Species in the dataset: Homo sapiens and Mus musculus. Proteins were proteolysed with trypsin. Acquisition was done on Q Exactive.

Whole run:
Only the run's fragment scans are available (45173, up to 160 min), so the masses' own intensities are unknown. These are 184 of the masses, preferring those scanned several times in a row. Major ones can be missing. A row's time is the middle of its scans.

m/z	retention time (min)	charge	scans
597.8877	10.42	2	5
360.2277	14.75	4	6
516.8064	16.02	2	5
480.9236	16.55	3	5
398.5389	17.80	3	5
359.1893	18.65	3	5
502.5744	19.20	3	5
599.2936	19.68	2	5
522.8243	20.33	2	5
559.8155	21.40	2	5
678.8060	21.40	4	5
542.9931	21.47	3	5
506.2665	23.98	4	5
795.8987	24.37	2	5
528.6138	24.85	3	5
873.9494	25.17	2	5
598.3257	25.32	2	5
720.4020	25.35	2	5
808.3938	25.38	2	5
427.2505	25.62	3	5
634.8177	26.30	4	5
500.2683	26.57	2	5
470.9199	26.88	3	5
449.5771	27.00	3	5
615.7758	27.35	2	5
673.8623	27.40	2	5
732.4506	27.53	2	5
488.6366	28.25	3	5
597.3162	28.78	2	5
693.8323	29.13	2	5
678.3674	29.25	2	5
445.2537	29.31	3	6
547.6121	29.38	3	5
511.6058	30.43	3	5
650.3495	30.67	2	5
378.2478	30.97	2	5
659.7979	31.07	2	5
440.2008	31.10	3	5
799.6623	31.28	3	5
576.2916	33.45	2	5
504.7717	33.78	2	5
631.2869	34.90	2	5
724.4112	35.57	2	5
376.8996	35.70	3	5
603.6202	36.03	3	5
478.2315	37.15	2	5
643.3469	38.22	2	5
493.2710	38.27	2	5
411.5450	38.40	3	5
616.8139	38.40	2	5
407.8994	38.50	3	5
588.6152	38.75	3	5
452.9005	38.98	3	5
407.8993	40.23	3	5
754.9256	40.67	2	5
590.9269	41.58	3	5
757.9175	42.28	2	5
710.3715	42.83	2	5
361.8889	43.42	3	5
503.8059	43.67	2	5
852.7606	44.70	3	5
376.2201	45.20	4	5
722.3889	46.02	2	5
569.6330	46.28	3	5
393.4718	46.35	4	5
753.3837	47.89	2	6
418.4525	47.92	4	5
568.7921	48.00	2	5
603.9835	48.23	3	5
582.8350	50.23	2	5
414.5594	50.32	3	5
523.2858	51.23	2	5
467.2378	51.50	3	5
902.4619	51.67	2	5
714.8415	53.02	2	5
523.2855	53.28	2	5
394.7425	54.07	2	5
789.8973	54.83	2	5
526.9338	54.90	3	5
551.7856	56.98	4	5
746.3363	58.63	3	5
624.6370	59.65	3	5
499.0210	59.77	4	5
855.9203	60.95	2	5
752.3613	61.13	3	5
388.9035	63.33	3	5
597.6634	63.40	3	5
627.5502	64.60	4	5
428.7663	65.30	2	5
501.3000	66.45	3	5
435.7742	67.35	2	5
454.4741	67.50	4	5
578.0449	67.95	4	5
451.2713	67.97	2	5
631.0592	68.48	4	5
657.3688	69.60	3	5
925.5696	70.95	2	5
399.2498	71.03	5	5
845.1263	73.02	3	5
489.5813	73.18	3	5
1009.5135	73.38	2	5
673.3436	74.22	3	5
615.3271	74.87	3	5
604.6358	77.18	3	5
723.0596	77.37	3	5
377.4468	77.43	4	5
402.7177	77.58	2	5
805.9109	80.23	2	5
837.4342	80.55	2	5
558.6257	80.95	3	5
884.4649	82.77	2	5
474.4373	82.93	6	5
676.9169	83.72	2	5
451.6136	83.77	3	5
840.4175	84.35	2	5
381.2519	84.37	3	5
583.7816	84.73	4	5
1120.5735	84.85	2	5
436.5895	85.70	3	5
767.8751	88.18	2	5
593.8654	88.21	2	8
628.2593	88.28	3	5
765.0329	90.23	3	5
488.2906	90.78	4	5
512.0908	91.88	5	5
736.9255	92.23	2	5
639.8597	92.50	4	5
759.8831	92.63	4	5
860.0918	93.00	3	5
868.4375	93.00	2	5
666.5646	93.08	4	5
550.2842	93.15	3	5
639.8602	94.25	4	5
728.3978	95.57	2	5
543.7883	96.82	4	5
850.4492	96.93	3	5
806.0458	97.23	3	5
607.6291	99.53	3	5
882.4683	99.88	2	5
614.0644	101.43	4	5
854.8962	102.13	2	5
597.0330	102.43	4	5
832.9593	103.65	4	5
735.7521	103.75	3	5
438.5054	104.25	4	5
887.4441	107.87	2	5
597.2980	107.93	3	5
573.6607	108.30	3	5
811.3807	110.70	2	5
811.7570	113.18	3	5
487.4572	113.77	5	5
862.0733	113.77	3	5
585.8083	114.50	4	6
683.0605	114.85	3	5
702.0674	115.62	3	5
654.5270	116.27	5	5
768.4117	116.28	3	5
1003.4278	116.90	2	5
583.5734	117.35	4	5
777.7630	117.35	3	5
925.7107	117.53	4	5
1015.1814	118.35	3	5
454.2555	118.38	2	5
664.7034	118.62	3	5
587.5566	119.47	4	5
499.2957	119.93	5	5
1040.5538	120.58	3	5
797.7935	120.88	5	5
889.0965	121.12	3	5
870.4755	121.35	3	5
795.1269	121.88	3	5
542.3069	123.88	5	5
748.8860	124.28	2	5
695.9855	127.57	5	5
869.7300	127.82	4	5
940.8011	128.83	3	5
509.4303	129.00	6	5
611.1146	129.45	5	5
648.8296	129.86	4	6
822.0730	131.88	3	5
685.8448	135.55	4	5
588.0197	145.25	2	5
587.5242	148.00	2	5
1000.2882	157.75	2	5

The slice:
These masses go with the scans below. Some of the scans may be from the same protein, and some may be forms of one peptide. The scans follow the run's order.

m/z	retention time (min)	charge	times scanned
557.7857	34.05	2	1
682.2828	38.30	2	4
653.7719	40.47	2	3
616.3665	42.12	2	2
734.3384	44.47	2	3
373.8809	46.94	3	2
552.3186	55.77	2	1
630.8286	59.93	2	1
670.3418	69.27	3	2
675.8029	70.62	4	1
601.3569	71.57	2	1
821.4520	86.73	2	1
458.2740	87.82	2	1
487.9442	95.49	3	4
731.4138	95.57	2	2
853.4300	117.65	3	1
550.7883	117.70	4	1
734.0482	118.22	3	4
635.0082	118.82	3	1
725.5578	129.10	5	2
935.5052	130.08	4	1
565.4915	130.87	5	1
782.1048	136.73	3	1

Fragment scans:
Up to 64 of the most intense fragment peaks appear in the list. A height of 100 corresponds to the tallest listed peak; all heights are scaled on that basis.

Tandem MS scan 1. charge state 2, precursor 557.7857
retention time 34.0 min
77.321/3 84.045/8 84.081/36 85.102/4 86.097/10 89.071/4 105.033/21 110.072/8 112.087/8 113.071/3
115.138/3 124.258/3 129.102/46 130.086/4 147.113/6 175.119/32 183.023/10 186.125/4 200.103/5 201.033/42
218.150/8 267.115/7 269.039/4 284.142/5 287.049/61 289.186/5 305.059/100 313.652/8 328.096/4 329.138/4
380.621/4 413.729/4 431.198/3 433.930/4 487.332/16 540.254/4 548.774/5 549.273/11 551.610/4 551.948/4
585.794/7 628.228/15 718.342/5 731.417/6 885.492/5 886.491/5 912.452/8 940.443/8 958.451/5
Identified fragments: no assignments
Putative peptide: no peptide assigned

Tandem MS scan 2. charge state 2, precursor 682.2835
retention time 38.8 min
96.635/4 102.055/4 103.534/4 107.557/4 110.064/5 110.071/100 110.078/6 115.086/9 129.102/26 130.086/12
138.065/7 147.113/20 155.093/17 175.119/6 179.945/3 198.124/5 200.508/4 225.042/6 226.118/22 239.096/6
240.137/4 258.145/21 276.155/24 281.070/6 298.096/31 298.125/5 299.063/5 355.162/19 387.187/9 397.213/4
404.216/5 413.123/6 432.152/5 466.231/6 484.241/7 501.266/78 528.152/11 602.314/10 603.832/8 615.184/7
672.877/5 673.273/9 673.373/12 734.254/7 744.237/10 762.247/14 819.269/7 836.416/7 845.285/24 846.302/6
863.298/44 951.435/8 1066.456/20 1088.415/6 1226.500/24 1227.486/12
Identified fragments: 147.113 y(1), 276.155 y(2), 404.216 y(3), 501.266 y(4), 602.314 y(5), 836.416 y(7), 951.435 y(8), 1066.456 y(9), 1226.500 y(10), 298.096 b(2), 413.123 b(3), 528.152 b(4), 615.184 b(5), 762.247 b(6), 863.298 b(7), 432.152 b(7)++, 1088.415 b(9), 129.102 y(1)-H2O, 130.086 y(1)-NH3, 258.145 y(2)-H2O, 387.187 y(3)-NH3, 484.241 y(4)-NH3, 744.237 b(6)-H2O, 845.285 b(7)-H2O, 734.254 a(6), 673.273 prec-H2O++, 198.124 internal PQ-CO, 226.118 internal PQ, 355.162 internal PQE, 102.055 E immonium, 110.071 H immonium
Putative peptide: HC(cam)DDSFTPQEK (confident)
From: Oxygen-dependent coproporphyrinogen-III oxidase, mitochondrial (CPOX, P36551)

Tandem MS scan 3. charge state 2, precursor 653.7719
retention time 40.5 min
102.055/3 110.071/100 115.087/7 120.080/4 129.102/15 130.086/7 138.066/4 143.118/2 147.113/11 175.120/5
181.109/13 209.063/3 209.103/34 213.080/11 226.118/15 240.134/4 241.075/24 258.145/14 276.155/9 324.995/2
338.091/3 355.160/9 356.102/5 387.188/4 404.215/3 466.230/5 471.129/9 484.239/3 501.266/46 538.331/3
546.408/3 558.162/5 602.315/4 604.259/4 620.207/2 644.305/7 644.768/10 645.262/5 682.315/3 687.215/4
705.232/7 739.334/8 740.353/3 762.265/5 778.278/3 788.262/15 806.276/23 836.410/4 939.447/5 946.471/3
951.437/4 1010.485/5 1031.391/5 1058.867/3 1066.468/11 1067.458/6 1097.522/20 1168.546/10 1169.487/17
Relative to scan 2, this peptide measures about 57.02 Da lighter. Shared peaks include scan 2's y(1), y(2), y(3), y(4), y(5), y(7), y(8) and y(9). Shifted by that mass: scan 2's b(2) to 241.075, b(3) to 356.102, b(4) to 471.129, b(5) to 558.162, b(6) to 705.232.
Identified fragments: 147.113 y(1), 276.155 y(2), 404.215 y(3), 501.266 y(4), 602.315 y(5), 836.410 y(7), 951.437 y(8), 1066.468 y(9), 1169.487 y(10), 241.075 b(2), 356.102 b(3), 471.129 b(4), 558.162 b(5), 705.232 b(6), 806.276 b(7), 1031.391 b(9), 129.102 y(1)-H2O, 130.086 y(1)-NH3, 258.145 y(2)-H2O, 387.188 y(3)-NH3, 484.239 y(4)-NH3, 338.091 b(3)-H2O, 687.215 b(6)-H2O, 788.262 b(7)-H2O, 213.080 a(2), 778.278 a(7), 644.768 prec-H2O++, 645.262 prec-NH3++, 226.118 internal PQ, 355.160 internal PQE, 102.055 E immonium, 110.071 H immonium, 120.080 F immonium
Putative peptide: HCDDSFTPQEK (confident)
From: Oxygen-dependent coproporphyrinogen-III oxidase, mitochondrial (CPOX, P36551)

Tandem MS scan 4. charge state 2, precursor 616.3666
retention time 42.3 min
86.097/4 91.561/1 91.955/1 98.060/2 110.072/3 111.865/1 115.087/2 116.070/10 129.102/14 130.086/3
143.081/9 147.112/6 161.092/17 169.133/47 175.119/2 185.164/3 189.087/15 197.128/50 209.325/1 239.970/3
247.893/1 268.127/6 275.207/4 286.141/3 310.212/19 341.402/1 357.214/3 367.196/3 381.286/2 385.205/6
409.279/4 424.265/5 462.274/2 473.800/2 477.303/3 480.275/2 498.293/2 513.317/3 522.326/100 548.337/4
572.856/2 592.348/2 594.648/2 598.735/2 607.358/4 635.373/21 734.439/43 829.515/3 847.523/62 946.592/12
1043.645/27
Identified fragments: 147.112 y(1), 275.207 y(2), 477.303 y(4), 548.337 y(5), 635.373 y(6), 734.439 y(7), 847.523 y(8), 424.265 y(8)++, 946.592 y(9), 473.800 y(9)++, 1043.645 y(10), 522.326 y(10)++, 572.856 y(11)++, 189.087 b(2), 286.141 b(3), 385.205 b(4), 498.293 b(5), 129.102 y(1)-H2O, 130.086 y(1)-NH3, 829.515 y(8)-H2O, 513.317 y(10)-H2O++, 268.127 b(3)-H2O, 367.196 b(4)-H2O, 480.275 b(5)-H2O, 161.092 a(2), 357.214 a(4), 607.358 prec-H2O++, 169.133 internal PV-CO, 197.128 internal PV, 310.212 internal PVI, 409.279 internal PVIV, 86.097 L/I immonium
Putative peptide: STPVIVSATTKK (confident)
From: A-kinase anchor protein 12 (AKAP12, Q02952)

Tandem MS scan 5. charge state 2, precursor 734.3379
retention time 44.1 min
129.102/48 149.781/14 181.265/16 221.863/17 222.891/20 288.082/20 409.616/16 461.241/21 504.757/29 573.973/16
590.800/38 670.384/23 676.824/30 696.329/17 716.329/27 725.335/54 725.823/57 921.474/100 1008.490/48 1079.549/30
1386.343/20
Identified fragments: 461.241 y(4), 725.335 prec-H2O++, 725.823 prec-NH3++
Putative peptide: KMQM(ox)DGNVSGTQR (possible); else KM(ox)QMDGNVSGTQR (unlikely)
From: Liprin-alpha-1 (PPFIA1, Q13136), if the peptide is right

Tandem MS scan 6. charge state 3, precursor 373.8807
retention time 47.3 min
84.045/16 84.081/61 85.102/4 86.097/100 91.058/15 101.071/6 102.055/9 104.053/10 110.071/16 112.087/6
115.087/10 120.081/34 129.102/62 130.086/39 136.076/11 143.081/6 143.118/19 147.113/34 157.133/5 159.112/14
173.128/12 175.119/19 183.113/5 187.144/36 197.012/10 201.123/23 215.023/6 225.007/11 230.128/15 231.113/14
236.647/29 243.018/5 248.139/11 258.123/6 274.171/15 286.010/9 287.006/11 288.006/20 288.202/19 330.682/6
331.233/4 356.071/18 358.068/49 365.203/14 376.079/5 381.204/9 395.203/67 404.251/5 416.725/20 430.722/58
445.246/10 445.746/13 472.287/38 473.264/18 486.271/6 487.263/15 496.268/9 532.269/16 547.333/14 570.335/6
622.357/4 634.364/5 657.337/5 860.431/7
Identified fragments: 147.113 y(1), 331.233 y(3), 330.682 b(5)++, 395.203 b(6)++, 860.431 b(7), 430.722 b(7)++, 487.263 b(8)++, 129.102 y(1)-H2O, 130.086 y(1)-NH3, 473.264 y(8)-H2O++, 84.045 E-H2O immonium, 84.081 K-NH3 immonium, 86.097 L/I immonium, 102.055 E immonium, 112.087 R-NH3 immonium, 120.081 F immonium
Putative peptide: RREAFEAIK (probable)
From: Large ribosomal subunit protein mL63 (MRPL57, Q9BQC6)

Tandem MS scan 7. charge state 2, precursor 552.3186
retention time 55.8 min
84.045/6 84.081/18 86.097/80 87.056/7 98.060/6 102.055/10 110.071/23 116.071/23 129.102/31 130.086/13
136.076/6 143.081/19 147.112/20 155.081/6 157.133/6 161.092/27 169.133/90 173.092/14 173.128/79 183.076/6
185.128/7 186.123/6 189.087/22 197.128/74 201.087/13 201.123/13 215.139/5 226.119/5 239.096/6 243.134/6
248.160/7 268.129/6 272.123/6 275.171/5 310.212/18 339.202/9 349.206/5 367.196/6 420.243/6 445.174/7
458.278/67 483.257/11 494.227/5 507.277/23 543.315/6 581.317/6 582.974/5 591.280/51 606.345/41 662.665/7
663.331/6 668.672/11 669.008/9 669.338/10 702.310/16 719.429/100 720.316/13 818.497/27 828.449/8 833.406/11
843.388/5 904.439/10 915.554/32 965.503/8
Compared with scan 4, the neutral mass is about 128.10 Da lighter. Shared peaks include scan 4's b(2) and y(1). Moved by the same mass: scan 4's y(4) to 349.206 (y(3) here), y(5) to 420.243 (y(4) here), y(6) to 507.277 (y(5) here), y(7) to 606.345 (y(6) here), y(8) to 719.429 (y(7) here).
Identified fragments: 147.112 y(1), 248.160 y(2), 349.206 y(3), 420.243 y(4), 507.277 y(5), 606.345 y(6), 719.429 y(7), 818.497 y(8), 915.554 y(9), 458.278 y(9)++, 189.087 b(2), 129.102 y(1)-H2O, 130.086 y(1)-NH3, 268.129 b(3)-H2O, 367.196 b(4)-H2O, 161.092 a(2), 543.315 prec-H2O++, 155.081 internal AT-H2O, 169.133 internal PV-CO, 173.092 internal AT, 197.128 internal PV, 310.212 internal PVI, 84.081 K-NH3 immonium, 86.097 L/I immonium
Putative peptide: STPVIVSATTK (confident)
From: A-kinase anchor protein 12 (AKAP12, Q02952)
Probably mixed in: EAALEPSMEK [z=2] - 201.087 b(2), 272.123 b(3), 494.227 y(4), 591.280 y(5), 833.406 y(7), 904.439 y(8)

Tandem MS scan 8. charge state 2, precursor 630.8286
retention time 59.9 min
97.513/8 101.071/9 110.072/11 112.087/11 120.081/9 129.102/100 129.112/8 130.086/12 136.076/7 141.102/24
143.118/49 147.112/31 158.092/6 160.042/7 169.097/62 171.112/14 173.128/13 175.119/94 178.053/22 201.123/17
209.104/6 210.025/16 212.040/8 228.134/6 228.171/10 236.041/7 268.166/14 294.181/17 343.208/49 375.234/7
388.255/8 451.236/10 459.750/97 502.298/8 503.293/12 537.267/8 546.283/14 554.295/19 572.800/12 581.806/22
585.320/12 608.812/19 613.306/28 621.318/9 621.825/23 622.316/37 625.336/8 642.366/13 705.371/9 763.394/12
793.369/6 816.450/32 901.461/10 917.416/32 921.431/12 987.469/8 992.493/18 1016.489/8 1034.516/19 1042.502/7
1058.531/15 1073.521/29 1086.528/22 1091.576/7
Identified fragments: 175.119 y(1), 375.234 y(3), 503.293 y(4), 459.750 y(7)++, 171.112 b(2), 228.134 b(3), 987.469 b(9), 1086.528 b(10), 158.092 y(1)-NH3, 642.366 y(5)-NH3, 901.461 y(7)-NH3, 451.236 y(7)-NH3++, 1016.489 y(8)-NH3, 1073.521 y(9)-NH3, 143.118 a(2), 621.825 prec-H2O++, 622.316 prec-NH3++, 101.071 Q immonium, 112.087 R-NH3 immonium, 129.112 R immonium
Putative peptide: GIGDC(cam)VRQTVR (confident)
From: Tricarboxylate transport protein, mitochondrial (SLC25A1, P53007)

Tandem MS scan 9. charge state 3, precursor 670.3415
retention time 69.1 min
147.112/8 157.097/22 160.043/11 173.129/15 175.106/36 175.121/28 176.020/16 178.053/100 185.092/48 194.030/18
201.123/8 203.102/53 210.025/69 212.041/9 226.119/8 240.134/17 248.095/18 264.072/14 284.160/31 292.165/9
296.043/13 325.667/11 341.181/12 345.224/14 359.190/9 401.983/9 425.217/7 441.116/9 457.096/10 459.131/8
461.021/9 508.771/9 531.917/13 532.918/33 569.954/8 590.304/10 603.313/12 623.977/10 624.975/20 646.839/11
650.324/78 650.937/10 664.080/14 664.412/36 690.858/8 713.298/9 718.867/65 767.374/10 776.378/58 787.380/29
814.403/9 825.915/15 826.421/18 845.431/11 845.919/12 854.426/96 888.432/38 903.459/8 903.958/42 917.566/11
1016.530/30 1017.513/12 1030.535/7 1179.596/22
Identified fragments: 175.121 y(1), 425.217 y(3), 650.324 y(5), 325.667 y(5)++, 787.380 y(6), 888.432 y(7), 1016.530 y(8), 508.771 y(8)++, 1179.596 y(9), 590.304 y(9)++, 646.839 y(10)++, 718.867 y(12)++, 776.378 y(13)++, 825.915 y(14)++, 854.426 y(15)++, 569.954 y(15)+++, 903.958 y(16)++, 203.102 b(2), 359.190 b(4), 767.374 y(13)-H2O++, 845.431 y(15)-H2O++, 845.919 y(15)-NH3++, 185.092 b(2)-H2O, 284.160 b(3)-H2O, 341.181 b(4)-H2O, 603.313 b(12)-NH3++, 175.106 a(2), 157.097 internal VG, 173.129 internal TV-CO, 201.123 internal TV, 226.119 internal PQ, 292.165 internal YK, 826.421 y(14)++ isotope
Putative peptide: TTVGVDGSLYKTHPQYSR (confident)
From: Hexokinase-1 (HK1, P19367)

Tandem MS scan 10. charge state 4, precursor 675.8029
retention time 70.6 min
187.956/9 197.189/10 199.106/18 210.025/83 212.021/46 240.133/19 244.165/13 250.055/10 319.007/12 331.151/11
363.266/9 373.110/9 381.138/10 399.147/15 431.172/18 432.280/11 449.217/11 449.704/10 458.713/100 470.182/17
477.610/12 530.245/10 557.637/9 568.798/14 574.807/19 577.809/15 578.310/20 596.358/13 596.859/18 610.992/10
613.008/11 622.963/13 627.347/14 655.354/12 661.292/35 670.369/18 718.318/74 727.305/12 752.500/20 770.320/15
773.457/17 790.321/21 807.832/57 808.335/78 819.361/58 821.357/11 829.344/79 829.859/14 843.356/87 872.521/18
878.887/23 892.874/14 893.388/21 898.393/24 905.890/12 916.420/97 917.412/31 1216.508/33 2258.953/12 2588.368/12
Identified fragments: 449.217 y(4), 661.292 y(6), 331.151 y(6)++, 718.318 y(7), 819.361 y(8), 916.420 y(9), 458.713 y(9)++, 790.321 b(7), 1216.508 b(11), 807.832 b(15)++, 843.356 b(16)++, 892.874 b(17)++, 898.393 y(9)-H2O, 449.704 y(9)-H2O++, 199.106 internal PT, 399.147 internal PGED, 808.335 b(15)++ isotope
Putative peptide: SSEKNEDFAAHPGEDAVPTGPDCQAK (probable)
From: A-kinase anchor protein 12 (AKAP12, Q02952)

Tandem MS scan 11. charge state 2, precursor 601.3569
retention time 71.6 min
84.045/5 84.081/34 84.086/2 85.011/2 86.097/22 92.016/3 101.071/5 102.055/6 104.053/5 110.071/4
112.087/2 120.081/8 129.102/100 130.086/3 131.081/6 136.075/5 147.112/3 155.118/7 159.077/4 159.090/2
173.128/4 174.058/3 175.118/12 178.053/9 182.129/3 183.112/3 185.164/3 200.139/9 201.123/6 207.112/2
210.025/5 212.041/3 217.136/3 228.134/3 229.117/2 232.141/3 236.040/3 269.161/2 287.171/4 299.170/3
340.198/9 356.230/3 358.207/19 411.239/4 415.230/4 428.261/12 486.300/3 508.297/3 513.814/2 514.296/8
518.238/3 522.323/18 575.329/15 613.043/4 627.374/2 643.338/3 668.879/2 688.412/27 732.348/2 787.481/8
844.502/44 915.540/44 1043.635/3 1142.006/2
Identified fragments: 175.118 y(1), 232.141 y(2), 428.261 y(4), 575.329 y(5), 688.412 y(6), 787.481 y(7), 844.502 y(8), 915.540 y(9), 1043.635 y(10), 522.323 y(10)++, 159.077 b(2), 287.171 b(3), 358.207 b(4), 415.230 b(5), 514.296 b(6), 411.239 y(4)-NH3, 269.161 b(3)-H2O, 340.198 b(4)-H2O, 131.081 a(2), 486.300 a(6), 200.139 internal AK, 228.134 internal AGV, 356.230 internal KAGV, 84.081 K-NH3 immonium, 86.097 L/I immonium, 112.087 R-NH3 immonium, 120.081 F immonium
Putative peptide: SAKAGVIFPVGR (confident)
From: Core histone macro-H2A.1 (MACROH2A1, O75367)

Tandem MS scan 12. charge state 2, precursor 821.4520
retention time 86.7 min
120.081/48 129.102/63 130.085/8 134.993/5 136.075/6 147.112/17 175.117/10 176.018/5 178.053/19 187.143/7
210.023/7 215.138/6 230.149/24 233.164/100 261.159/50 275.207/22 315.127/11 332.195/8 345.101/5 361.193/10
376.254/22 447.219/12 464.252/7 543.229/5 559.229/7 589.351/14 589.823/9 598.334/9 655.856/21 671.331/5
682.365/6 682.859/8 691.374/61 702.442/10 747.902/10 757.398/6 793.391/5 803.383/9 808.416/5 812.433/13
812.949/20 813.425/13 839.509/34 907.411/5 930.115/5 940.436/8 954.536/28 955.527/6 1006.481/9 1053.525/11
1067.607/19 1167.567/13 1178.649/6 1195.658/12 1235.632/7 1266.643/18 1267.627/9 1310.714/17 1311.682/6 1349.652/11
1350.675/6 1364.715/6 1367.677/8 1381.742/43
Identified fragments: 147.112 y(1), 275.207 y(2), 376.254 y(3), 702.442 y(6), 839.509 y(7), 954.536 y(8), 1067.607 y(9), 1195.658 y(10), 598.334 y(10)++, 1310.714 y(11), 655.856 y(11)++, 1381.742 y(12), 691.374 y(12)++, 747.902 y(13)++, 261.159 b(2), 332.195 b(3), 447.219 b(4), 803.383 b(7), 940.436 b(8), 1053.525 b(9), 1167.567 b(10), 1266.643 b(11), 1367.677 b(12), 129.102 y(1)-H2O, 130.085 y(1)-NH3, 1178.649 y(10)-NH3, 589.823 y(10)-NH3++, 1364.715 y(12)-NH3, 682.365 y(12)-H2O++, 682.859 y(12)-NH3++, 671.331 b(6)-NH3, 1349.652 b(12)-H2O, 1350.675 b(12)-NH3, 233.164 a(2), 812.433 prec-H2O++, 812.949 prec-NH3++, 230.149 internal TK, 315.127 internal ADQ, 120.081 F immonium
Putative peptide: FIADQLDHLNVTKK (confident)
From: Large ribosomal subunit protein mL63 (MRPL57, Q9BQC6)

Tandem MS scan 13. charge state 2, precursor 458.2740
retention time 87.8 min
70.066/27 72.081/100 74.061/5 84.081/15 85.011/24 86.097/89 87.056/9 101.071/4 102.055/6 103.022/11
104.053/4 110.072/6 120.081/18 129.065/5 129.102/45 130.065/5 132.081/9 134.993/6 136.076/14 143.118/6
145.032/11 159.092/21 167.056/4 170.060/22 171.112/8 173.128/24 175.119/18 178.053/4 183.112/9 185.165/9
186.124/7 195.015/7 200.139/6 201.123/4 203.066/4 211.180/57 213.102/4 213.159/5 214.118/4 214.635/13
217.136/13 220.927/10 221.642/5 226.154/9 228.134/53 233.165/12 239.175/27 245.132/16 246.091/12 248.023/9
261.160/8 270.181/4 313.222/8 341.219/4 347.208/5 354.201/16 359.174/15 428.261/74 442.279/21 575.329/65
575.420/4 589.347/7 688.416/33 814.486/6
Against scan 11, this peptide measures about 286.17 Da lighter. Recurring here: scan 11's y(1), y(4), y(5) and y(6). Shifted by that mass: that scan's b(5) to 129.065 (b(2) here), b(6) to 228.134 (b(3) here).
Identified fragments: 175.119 y(1), 428.261 y(4), 214.635 y(4)++, 575.329 y(5), 688.416 y(6), 129.065 b(2), 228.134 b(3), 341.219 b(4), 101.071 a(2), 200.139 a(3), 313.222 a(4), 185.165 internal VI-CO, 213.159 internal VI, 233.165 internal IF-CO, 261.160 internal IF, 270.181 internal GVI, 70.066 P immonium, 72.081 V immonium, 86.097 L/I immonium, 120.081 F immonium
Putative peptide: AGVIFPVGR (probable)
From: Core histone macro-H2A.1 (MACROH2A1, O75367) (or a close relative)

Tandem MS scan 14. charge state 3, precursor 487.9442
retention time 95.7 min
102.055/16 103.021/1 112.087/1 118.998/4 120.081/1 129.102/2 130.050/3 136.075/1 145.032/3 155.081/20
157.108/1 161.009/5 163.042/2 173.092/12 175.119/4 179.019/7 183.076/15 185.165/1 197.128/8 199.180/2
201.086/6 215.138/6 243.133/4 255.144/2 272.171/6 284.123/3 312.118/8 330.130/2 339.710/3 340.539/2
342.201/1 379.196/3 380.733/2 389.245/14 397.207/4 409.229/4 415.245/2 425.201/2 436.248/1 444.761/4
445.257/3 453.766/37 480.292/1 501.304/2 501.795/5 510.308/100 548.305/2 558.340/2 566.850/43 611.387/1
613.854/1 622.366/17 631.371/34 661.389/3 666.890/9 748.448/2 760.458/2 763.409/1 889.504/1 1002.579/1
Identified fragments: 175.119 y(1), 272.171 y(2), 409.229 y(3), 339.710 y(5)++, 389.245 y(6)++, 453.766 y(7)++, 510.308 y(8)++, 566.850 y(9)++, 631.371 y(10)++, 666.890 y(11)++, 201.086 b(2), 330.130 b(3), 157.108 y(1)-H2O, 255.144 y(2)-NH3, 548.305 y(4)-NH3, 661.389 y(5)-NH3, 760.458 y(6)-NH3, 380.733 y(6)-NH3++, 889.504 y(7)-NH3, 444.761 y(7)-H2O++, 445.257 y(7)-NH3++, 1002.579 y(8)-NH3, 501.304 y(8)-H2O++, 501.795 y(8)-NH3++, 558.340 y(9)-NH3++, 622.366 y(10)-H2O++, 183.076 b(2)-H2O, 312.118 b(3)-H2O, 425.201 b(4)-H2O, 102.055 a(1), 173.092 a(2), 215.138 internal EI-CO, 243.133 internal EI, 342.201 internal LEV, 112.087 R-NH3 immonium
Putative peptide: EAEILEVLRHPR (confident)
From: Oxygen-dependent coproporphyrinogen-III oxidase, mitochondrial (CPOX, P36551)

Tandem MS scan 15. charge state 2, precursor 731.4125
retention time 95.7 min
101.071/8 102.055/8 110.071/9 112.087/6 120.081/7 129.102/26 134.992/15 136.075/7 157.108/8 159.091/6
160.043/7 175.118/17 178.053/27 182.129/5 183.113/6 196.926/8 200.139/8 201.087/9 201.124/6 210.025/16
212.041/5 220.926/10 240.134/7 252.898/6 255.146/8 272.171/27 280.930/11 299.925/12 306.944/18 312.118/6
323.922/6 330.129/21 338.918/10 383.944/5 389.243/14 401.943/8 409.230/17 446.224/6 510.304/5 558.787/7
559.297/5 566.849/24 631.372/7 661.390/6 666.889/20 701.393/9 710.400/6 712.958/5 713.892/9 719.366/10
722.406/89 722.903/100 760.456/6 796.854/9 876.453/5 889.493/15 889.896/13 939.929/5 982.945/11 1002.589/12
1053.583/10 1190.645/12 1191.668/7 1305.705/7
Same neutral mass as scan 14, in a different charge state and at about the same time. Recurring here: scan 14's y(1), y(2), y(3), y(6)++, y(8)++, y(9)++, y(10)++ and y(11)++.
Identified fragments: 175.118 y(1), 272.171 y(2), 409.230 y(3), 389.243 y(6)++, 510.304 y(8)++, 566.849 y(9)++, 631.372 y(10)++, 666.889 y(11)++, 201.087 b(2), 330.129 b(3), 1053.583 b(9), 1190.645 b(10), 157.108 y(1)-H2O, 255.146 y(2)-NH3, 661.390 y(5)-NH3, 760.456 y(6)-NH3, 889.493 y(7)-NH3, 1002.589 y(8)-NH3, 312.118 b(3)-H2O, 102.055 a(1), 722.406 prec-H2O++, 722.903 prec-NH3++, 110.071 H immonium, 112.087 R-NH3 immonium
Putative peptide: EAEILEVLRHPR (confident)
From: Oxygen-dependent coproporphyrinogen-III oxidase, mitochondrial (CPOX, P36551)

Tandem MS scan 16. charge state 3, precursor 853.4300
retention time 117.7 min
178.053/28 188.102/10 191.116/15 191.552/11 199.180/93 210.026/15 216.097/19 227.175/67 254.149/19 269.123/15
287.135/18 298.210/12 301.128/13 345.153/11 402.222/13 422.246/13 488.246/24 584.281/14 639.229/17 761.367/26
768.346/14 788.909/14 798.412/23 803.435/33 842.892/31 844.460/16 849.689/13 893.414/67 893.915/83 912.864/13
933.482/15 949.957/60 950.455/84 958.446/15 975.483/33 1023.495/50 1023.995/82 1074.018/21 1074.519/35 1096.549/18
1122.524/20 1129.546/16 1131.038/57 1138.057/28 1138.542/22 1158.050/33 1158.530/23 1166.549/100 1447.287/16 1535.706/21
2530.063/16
Identified fragments: 803.435 y(6), 402.222 y(6)++, 975.483 y(8), 488.246 y(8)++, 761.367 y(13)++, 842.892 y(14)++, 893.414 y(15)++, 949.957 y(16)++, 1023.495 y(17)++, 1074.018 y(18)++, 1131.038 y(19)++, 1166.549 y(20)++, 227.175 b(2), 298.210 b(3), 287.135 y(2)-NH3, 958.446 y(8)-NH3, 1122.524 y(19)-NH3++, 1158.050 y(20)-NH3++, 199.180 a(2), 188.102 internal NT-CO, 216.097 internal NT, 893.915 y(15)++ isotope, 950.455 y(16)++ isotope, 1023.995 y(17)++ isotope, 1074.519 y(18)++ isotope
Putative peptide: ILANTFITYTTQTDGDTRELER (probable)
From: NF-X1-type zinc finger protein NFXL1 (NFXL1, Q6ZNB6)

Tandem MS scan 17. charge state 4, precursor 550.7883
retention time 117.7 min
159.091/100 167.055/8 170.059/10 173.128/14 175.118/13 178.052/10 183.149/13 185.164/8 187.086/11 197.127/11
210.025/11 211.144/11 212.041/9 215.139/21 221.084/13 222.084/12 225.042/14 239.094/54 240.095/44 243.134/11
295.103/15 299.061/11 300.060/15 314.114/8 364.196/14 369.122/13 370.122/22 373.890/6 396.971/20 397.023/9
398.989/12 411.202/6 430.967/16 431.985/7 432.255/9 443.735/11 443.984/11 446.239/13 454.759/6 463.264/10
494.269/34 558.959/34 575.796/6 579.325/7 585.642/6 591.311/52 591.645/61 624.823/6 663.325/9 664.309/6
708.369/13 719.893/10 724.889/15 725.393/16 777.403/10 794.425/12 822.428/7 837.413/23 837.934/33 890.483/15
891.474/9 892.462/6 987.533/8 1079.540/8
Identified fragments: 175.118 y(1), 432.255 y(3), 579.325 y(4), 708.369 y(5), 837.413 y(6), 1079.540 y(8), 724.889 y(11)++, 837.934 y(13)++, 558.959 y(13)+++, 591.311 y(14)+++, 443.735 y(14)++++, 243.134 b(2), 411.202 b(3)-H2O, 215.139 a(2), 159.091 W immonium, 443.984 y(14)++++ isotope, 591.645 y(14)+++ isotope, 725.393 y(11)++ isotope
Putative peptide: ELWPPEKLQEIEEFKER (confident)
From: Protein PET100 homolog, mitochondrial (PET100, P0DJ07)

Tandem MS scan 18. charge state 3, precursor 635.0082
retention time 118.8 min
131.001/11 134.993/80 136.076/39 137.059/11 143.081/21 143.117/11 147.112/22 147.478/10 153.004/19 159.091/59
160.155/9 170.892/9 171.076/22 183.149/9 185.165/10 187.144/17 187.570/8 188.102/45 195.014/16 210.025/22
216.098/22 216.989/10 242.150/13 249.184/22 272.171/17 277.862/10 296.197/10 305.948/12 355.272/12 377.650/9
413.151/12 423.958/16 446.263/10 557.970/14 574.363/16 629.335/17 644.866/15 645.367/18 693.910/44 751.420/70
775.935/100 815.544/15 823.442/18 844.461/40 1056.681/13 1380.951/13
Identified fragments: 147.112 y(1), 446.263 y(4), 574.363 y(5), 815.544 y(7), 1056.681 y(9), 693.910 y(12)++, 751.420 y(13)++, 844.461 y(14)++, 216.098 b(2), 188.102 a(2), 629.335 prec-NH3+++, 355.272 internal ILK, 159.091 W immonium
Putative peptide: NTWDC(cam)GLQILKKEGLK (confident)
From: Tricarboxylate transport protein, mitochondrial (SLC25A1, P53007)

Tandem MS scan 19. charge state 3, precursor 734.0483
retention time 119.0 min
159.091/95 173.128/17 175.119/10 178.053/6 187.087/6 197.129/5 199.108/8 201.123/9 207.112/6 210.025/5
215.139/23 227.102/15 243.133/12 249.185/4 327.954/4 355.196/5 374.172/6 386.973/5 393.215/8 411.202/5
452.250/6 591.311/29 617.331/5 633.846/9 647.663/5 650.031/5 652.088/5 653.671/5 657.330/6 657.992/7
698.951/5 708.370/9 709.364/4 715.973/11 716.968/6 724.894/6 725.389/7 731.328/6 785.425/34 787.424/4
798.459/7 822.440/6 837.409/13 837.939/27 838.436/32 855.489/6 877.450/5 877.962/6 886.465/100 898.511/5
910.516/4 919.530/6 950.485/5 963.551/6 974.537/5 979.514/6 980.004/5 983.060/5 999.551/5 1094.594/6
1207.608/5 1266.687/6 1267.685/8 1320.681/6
Same neutral mass as scan 17, at another charge. Shared peaks include that scan's b(2), y(1), y(5), y(6), y(11)++, y(13)++ and y(14)+++.
Identified fragments: 175.119 y(1), 708.370 y(5), 837.409 y(6), 950.485 y(7), 1207.608 y(9), 1320.681 y(10), 724.894 y(11)++, 837.939 y(13)++, 886.465 y(14)++, 591.311 y(14)+++, 979.514 y(15)++, 243.133 b(2), 877.450 y(14)-H2O++, 877.962 y(14)-NH3++, 411.202 b(3)-H2O, 215.139 a(2), 199.108 internal PE-CO, 227.102 internal PE, 355.196 internal PEK, 452.250 internal PPEK, 159.091 W immonium, 725.389 y(11)++ isotope, 838.436 y(13)++ isotope
Putative peptide: ELWPPEKLQEIEEFKER (confident)
From: Protein PET100 homolog, mitochondrial (PET100, P0DJ07)

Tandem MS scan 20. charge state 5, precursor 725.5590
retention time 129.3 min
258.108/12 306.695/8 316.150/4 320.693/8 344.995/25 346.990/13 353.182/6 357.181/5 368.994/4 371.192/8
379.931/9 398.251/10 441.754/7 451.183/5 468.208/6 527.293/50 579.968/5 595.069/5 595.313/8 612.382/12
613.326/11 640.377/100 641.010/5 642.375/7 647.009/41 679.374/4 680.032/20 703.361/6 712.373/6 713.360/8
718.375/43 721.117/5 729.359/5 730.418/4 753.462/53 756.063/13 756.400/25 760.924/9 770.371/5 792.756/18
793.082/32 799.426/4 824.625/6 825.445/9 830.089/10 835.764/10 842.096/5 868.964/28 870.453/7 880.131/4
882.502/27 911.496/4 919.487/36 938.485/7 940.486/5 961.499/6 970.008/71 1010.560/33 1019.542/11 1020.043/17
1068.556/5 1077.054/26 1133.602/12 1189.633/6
Identified fragments: no assignments
Putative peptide: unidentified

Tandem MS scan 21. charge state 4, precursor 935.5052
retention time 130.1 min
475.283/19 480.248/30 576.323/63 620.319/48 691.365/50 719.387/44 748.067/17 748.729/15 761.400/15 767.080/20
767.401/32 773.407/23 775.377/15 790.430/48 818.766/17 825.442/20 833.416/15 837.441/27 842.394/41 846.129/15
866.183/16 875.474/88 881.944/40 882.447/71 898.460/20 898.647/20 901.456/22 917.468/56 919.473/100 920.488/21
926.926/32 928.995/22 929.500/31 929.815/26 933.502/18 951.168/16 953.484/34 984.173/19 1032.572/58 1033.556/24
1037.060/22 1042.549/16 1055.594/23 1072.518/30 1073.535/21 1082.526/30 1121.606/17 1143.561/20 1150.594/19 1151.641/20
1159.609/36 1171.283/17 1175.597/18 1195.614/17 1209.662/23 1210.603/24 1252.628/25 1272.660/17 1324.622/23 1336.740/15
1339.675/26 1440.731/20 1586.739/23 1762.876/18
Identified fragments: 475.283 y(4), 691.365 y(6), 790.430 y(7), 919.473 y(8), 1032.572 y(9), 1195.614 y(10), 1252.628 y(11), 1339.675 y(12), 1440.731 y(13), 833.416 y(15)++, 1762.876 y(16), 881.944 y(16)++, 1171.283 y(32)+++, 773.407 y(7)-NH3, 901.456 y(8)-H2O, 1143.561 y(21)-NH3++, 480.248 internal PPGEV, 882.447 y(16)++ isotope
Putative peptide: ILPPGEVPLKDIYPKDVTPPQTSGYIEVTDLQSK as its M+1 isotope (probable)
From: von Willebrand factor A domain-containing protein 8 (VWA8, A3KMH1)

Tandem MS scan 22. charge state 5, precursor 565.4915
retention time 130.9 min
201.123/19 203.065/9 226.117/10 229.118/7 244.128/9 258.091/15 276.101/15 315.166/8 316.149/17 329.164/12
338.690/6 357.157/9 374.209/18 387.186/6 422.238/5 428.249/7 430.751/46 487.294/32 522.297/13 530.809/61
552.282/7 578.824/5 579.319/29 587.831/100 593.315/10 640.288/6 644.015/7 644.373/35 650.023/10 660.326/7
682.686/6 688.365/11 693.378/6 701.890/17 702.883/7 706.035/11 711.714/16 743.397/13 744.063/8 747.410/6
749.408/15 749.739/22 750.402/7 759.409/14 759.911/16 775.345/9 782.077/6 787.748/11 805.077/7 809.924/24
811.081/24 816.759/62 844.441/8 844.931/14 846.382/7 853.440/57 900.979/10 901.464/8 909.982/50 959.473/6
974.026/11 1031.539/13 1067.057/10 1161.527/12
Identified fragments: no assignments
Putative peptide: no reliable match

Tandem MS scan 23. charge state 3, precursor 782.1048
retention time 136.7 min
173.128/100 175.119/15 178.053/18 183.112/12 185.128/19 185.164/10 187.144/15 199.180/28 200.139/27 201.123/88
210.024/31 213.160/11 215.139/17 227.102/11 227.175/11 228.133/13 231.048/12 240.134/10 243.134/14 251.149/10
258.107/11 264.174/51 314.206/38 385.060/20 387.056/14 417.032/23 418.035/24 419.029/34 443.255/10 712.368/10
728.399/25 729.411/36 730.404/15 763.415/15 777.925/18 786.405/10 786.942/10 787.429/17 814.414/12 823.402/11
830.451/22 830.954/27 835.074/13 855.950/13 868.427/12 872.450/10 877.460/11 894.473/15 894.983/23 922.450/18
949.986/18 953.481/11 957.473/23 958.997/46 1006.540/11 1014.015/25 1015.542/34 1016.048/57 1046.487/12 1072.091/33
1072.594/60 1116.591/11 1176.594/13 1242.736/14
Identified fragments: no assignments
Putative peptide: none found

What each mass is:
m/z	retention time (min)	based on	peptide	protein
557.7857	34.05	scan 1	not assigned	-
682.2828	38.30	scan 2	HC(cam)DDSFTPQEK	CPOX
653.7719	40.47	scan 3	HCDDSFTPQEK	CPOX
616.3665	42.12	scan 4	STPVIVSATTKK	AKAP12
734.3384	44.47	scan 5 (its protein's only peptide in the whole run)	KMQM(ox)DGNVSGTQR (only a guess)	PPFIA1, if the peptide is right (rests on one peptide)
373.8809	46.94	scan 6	RREAFEAIK	MRPL57
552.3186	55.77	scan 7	STPVIVSATTK	AKAP12
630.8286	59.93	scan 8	GIGDC(cam)VRQTVR	SLC25A1
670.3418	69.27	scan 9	TTVGVDGSLYKTHPQYSR	HK1
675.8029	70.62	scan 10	SSEKNEDFAAHPGEDAVPTGPDCQAK	AKAP12
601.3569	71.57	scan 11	SAKAGVIFPVGR	MACROH2A1
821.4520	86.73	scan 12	FIADQLDHLNVTKK	MRPL57
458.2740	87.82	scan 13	AGVIFPVGR	MACROH2A1 (or a close relative)
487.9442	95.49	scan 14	EAEILEVLRHPR	CPOX
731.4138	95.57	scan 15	EAEILEVLRHPR	CPOX
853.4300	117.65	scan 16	ILANTFITYTTQTDGDTRELER	NFXL1
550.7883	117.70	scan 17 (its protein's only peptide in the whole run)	ELWPPEKLQEIEEFKER	PET100 (rests on one peptide)
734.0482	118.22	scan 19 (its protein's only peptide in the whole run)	ELWPPEKLQEIEEFKER	PET100 (rests on one peptide)
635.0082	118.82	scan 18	NTWDC(cam)GLQILKKEGLK	SLC25A1
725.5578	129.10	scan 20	not assigned	-
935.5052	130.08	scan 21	ILPPGEVPLKDIYPKDVTPPQTSGYIEVTDLQSK as its M+1 isotope	VWA8
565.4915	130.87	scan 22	not assigned	-
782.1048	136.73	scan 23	not assigned	-

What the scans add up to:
- Scans 2, 3, 14 and 15: 2 peptides of Oxygen-dependent coproporphyrinogen-III oxidase, mitochondrial (CPOX, P36551). These scans cover residues 372-382 and 439-450 of its 454 residues.
- Scans 4, 7 and 10: 3 peptides of A-kinase anchor protein 12 (AKAP12, Q02952). These scans cover residues 1457-1494 of its 1782 residues.
- Scans 6 and 12: 2 peptides of Large ribosomal subunit protein mL63 (MRPL57, Q9BQC6). These scans cover residues 67-75 and 87-100 of its 102 residues.
- Scans 8 and 18: 2 peptides of Tricarboxylate transport protein, mitochondrial (SLC25A1, P53007). These scans cover residues 66-76 and 258-273 of its 311 residues.
- Scans 11 and 13: 2 peptides of Core histone macro-H2A.1 (MACROH2A1, O75367). These scans cover residues 16-27 of its 369 residues. 1 of the peptides could also come from a close relative.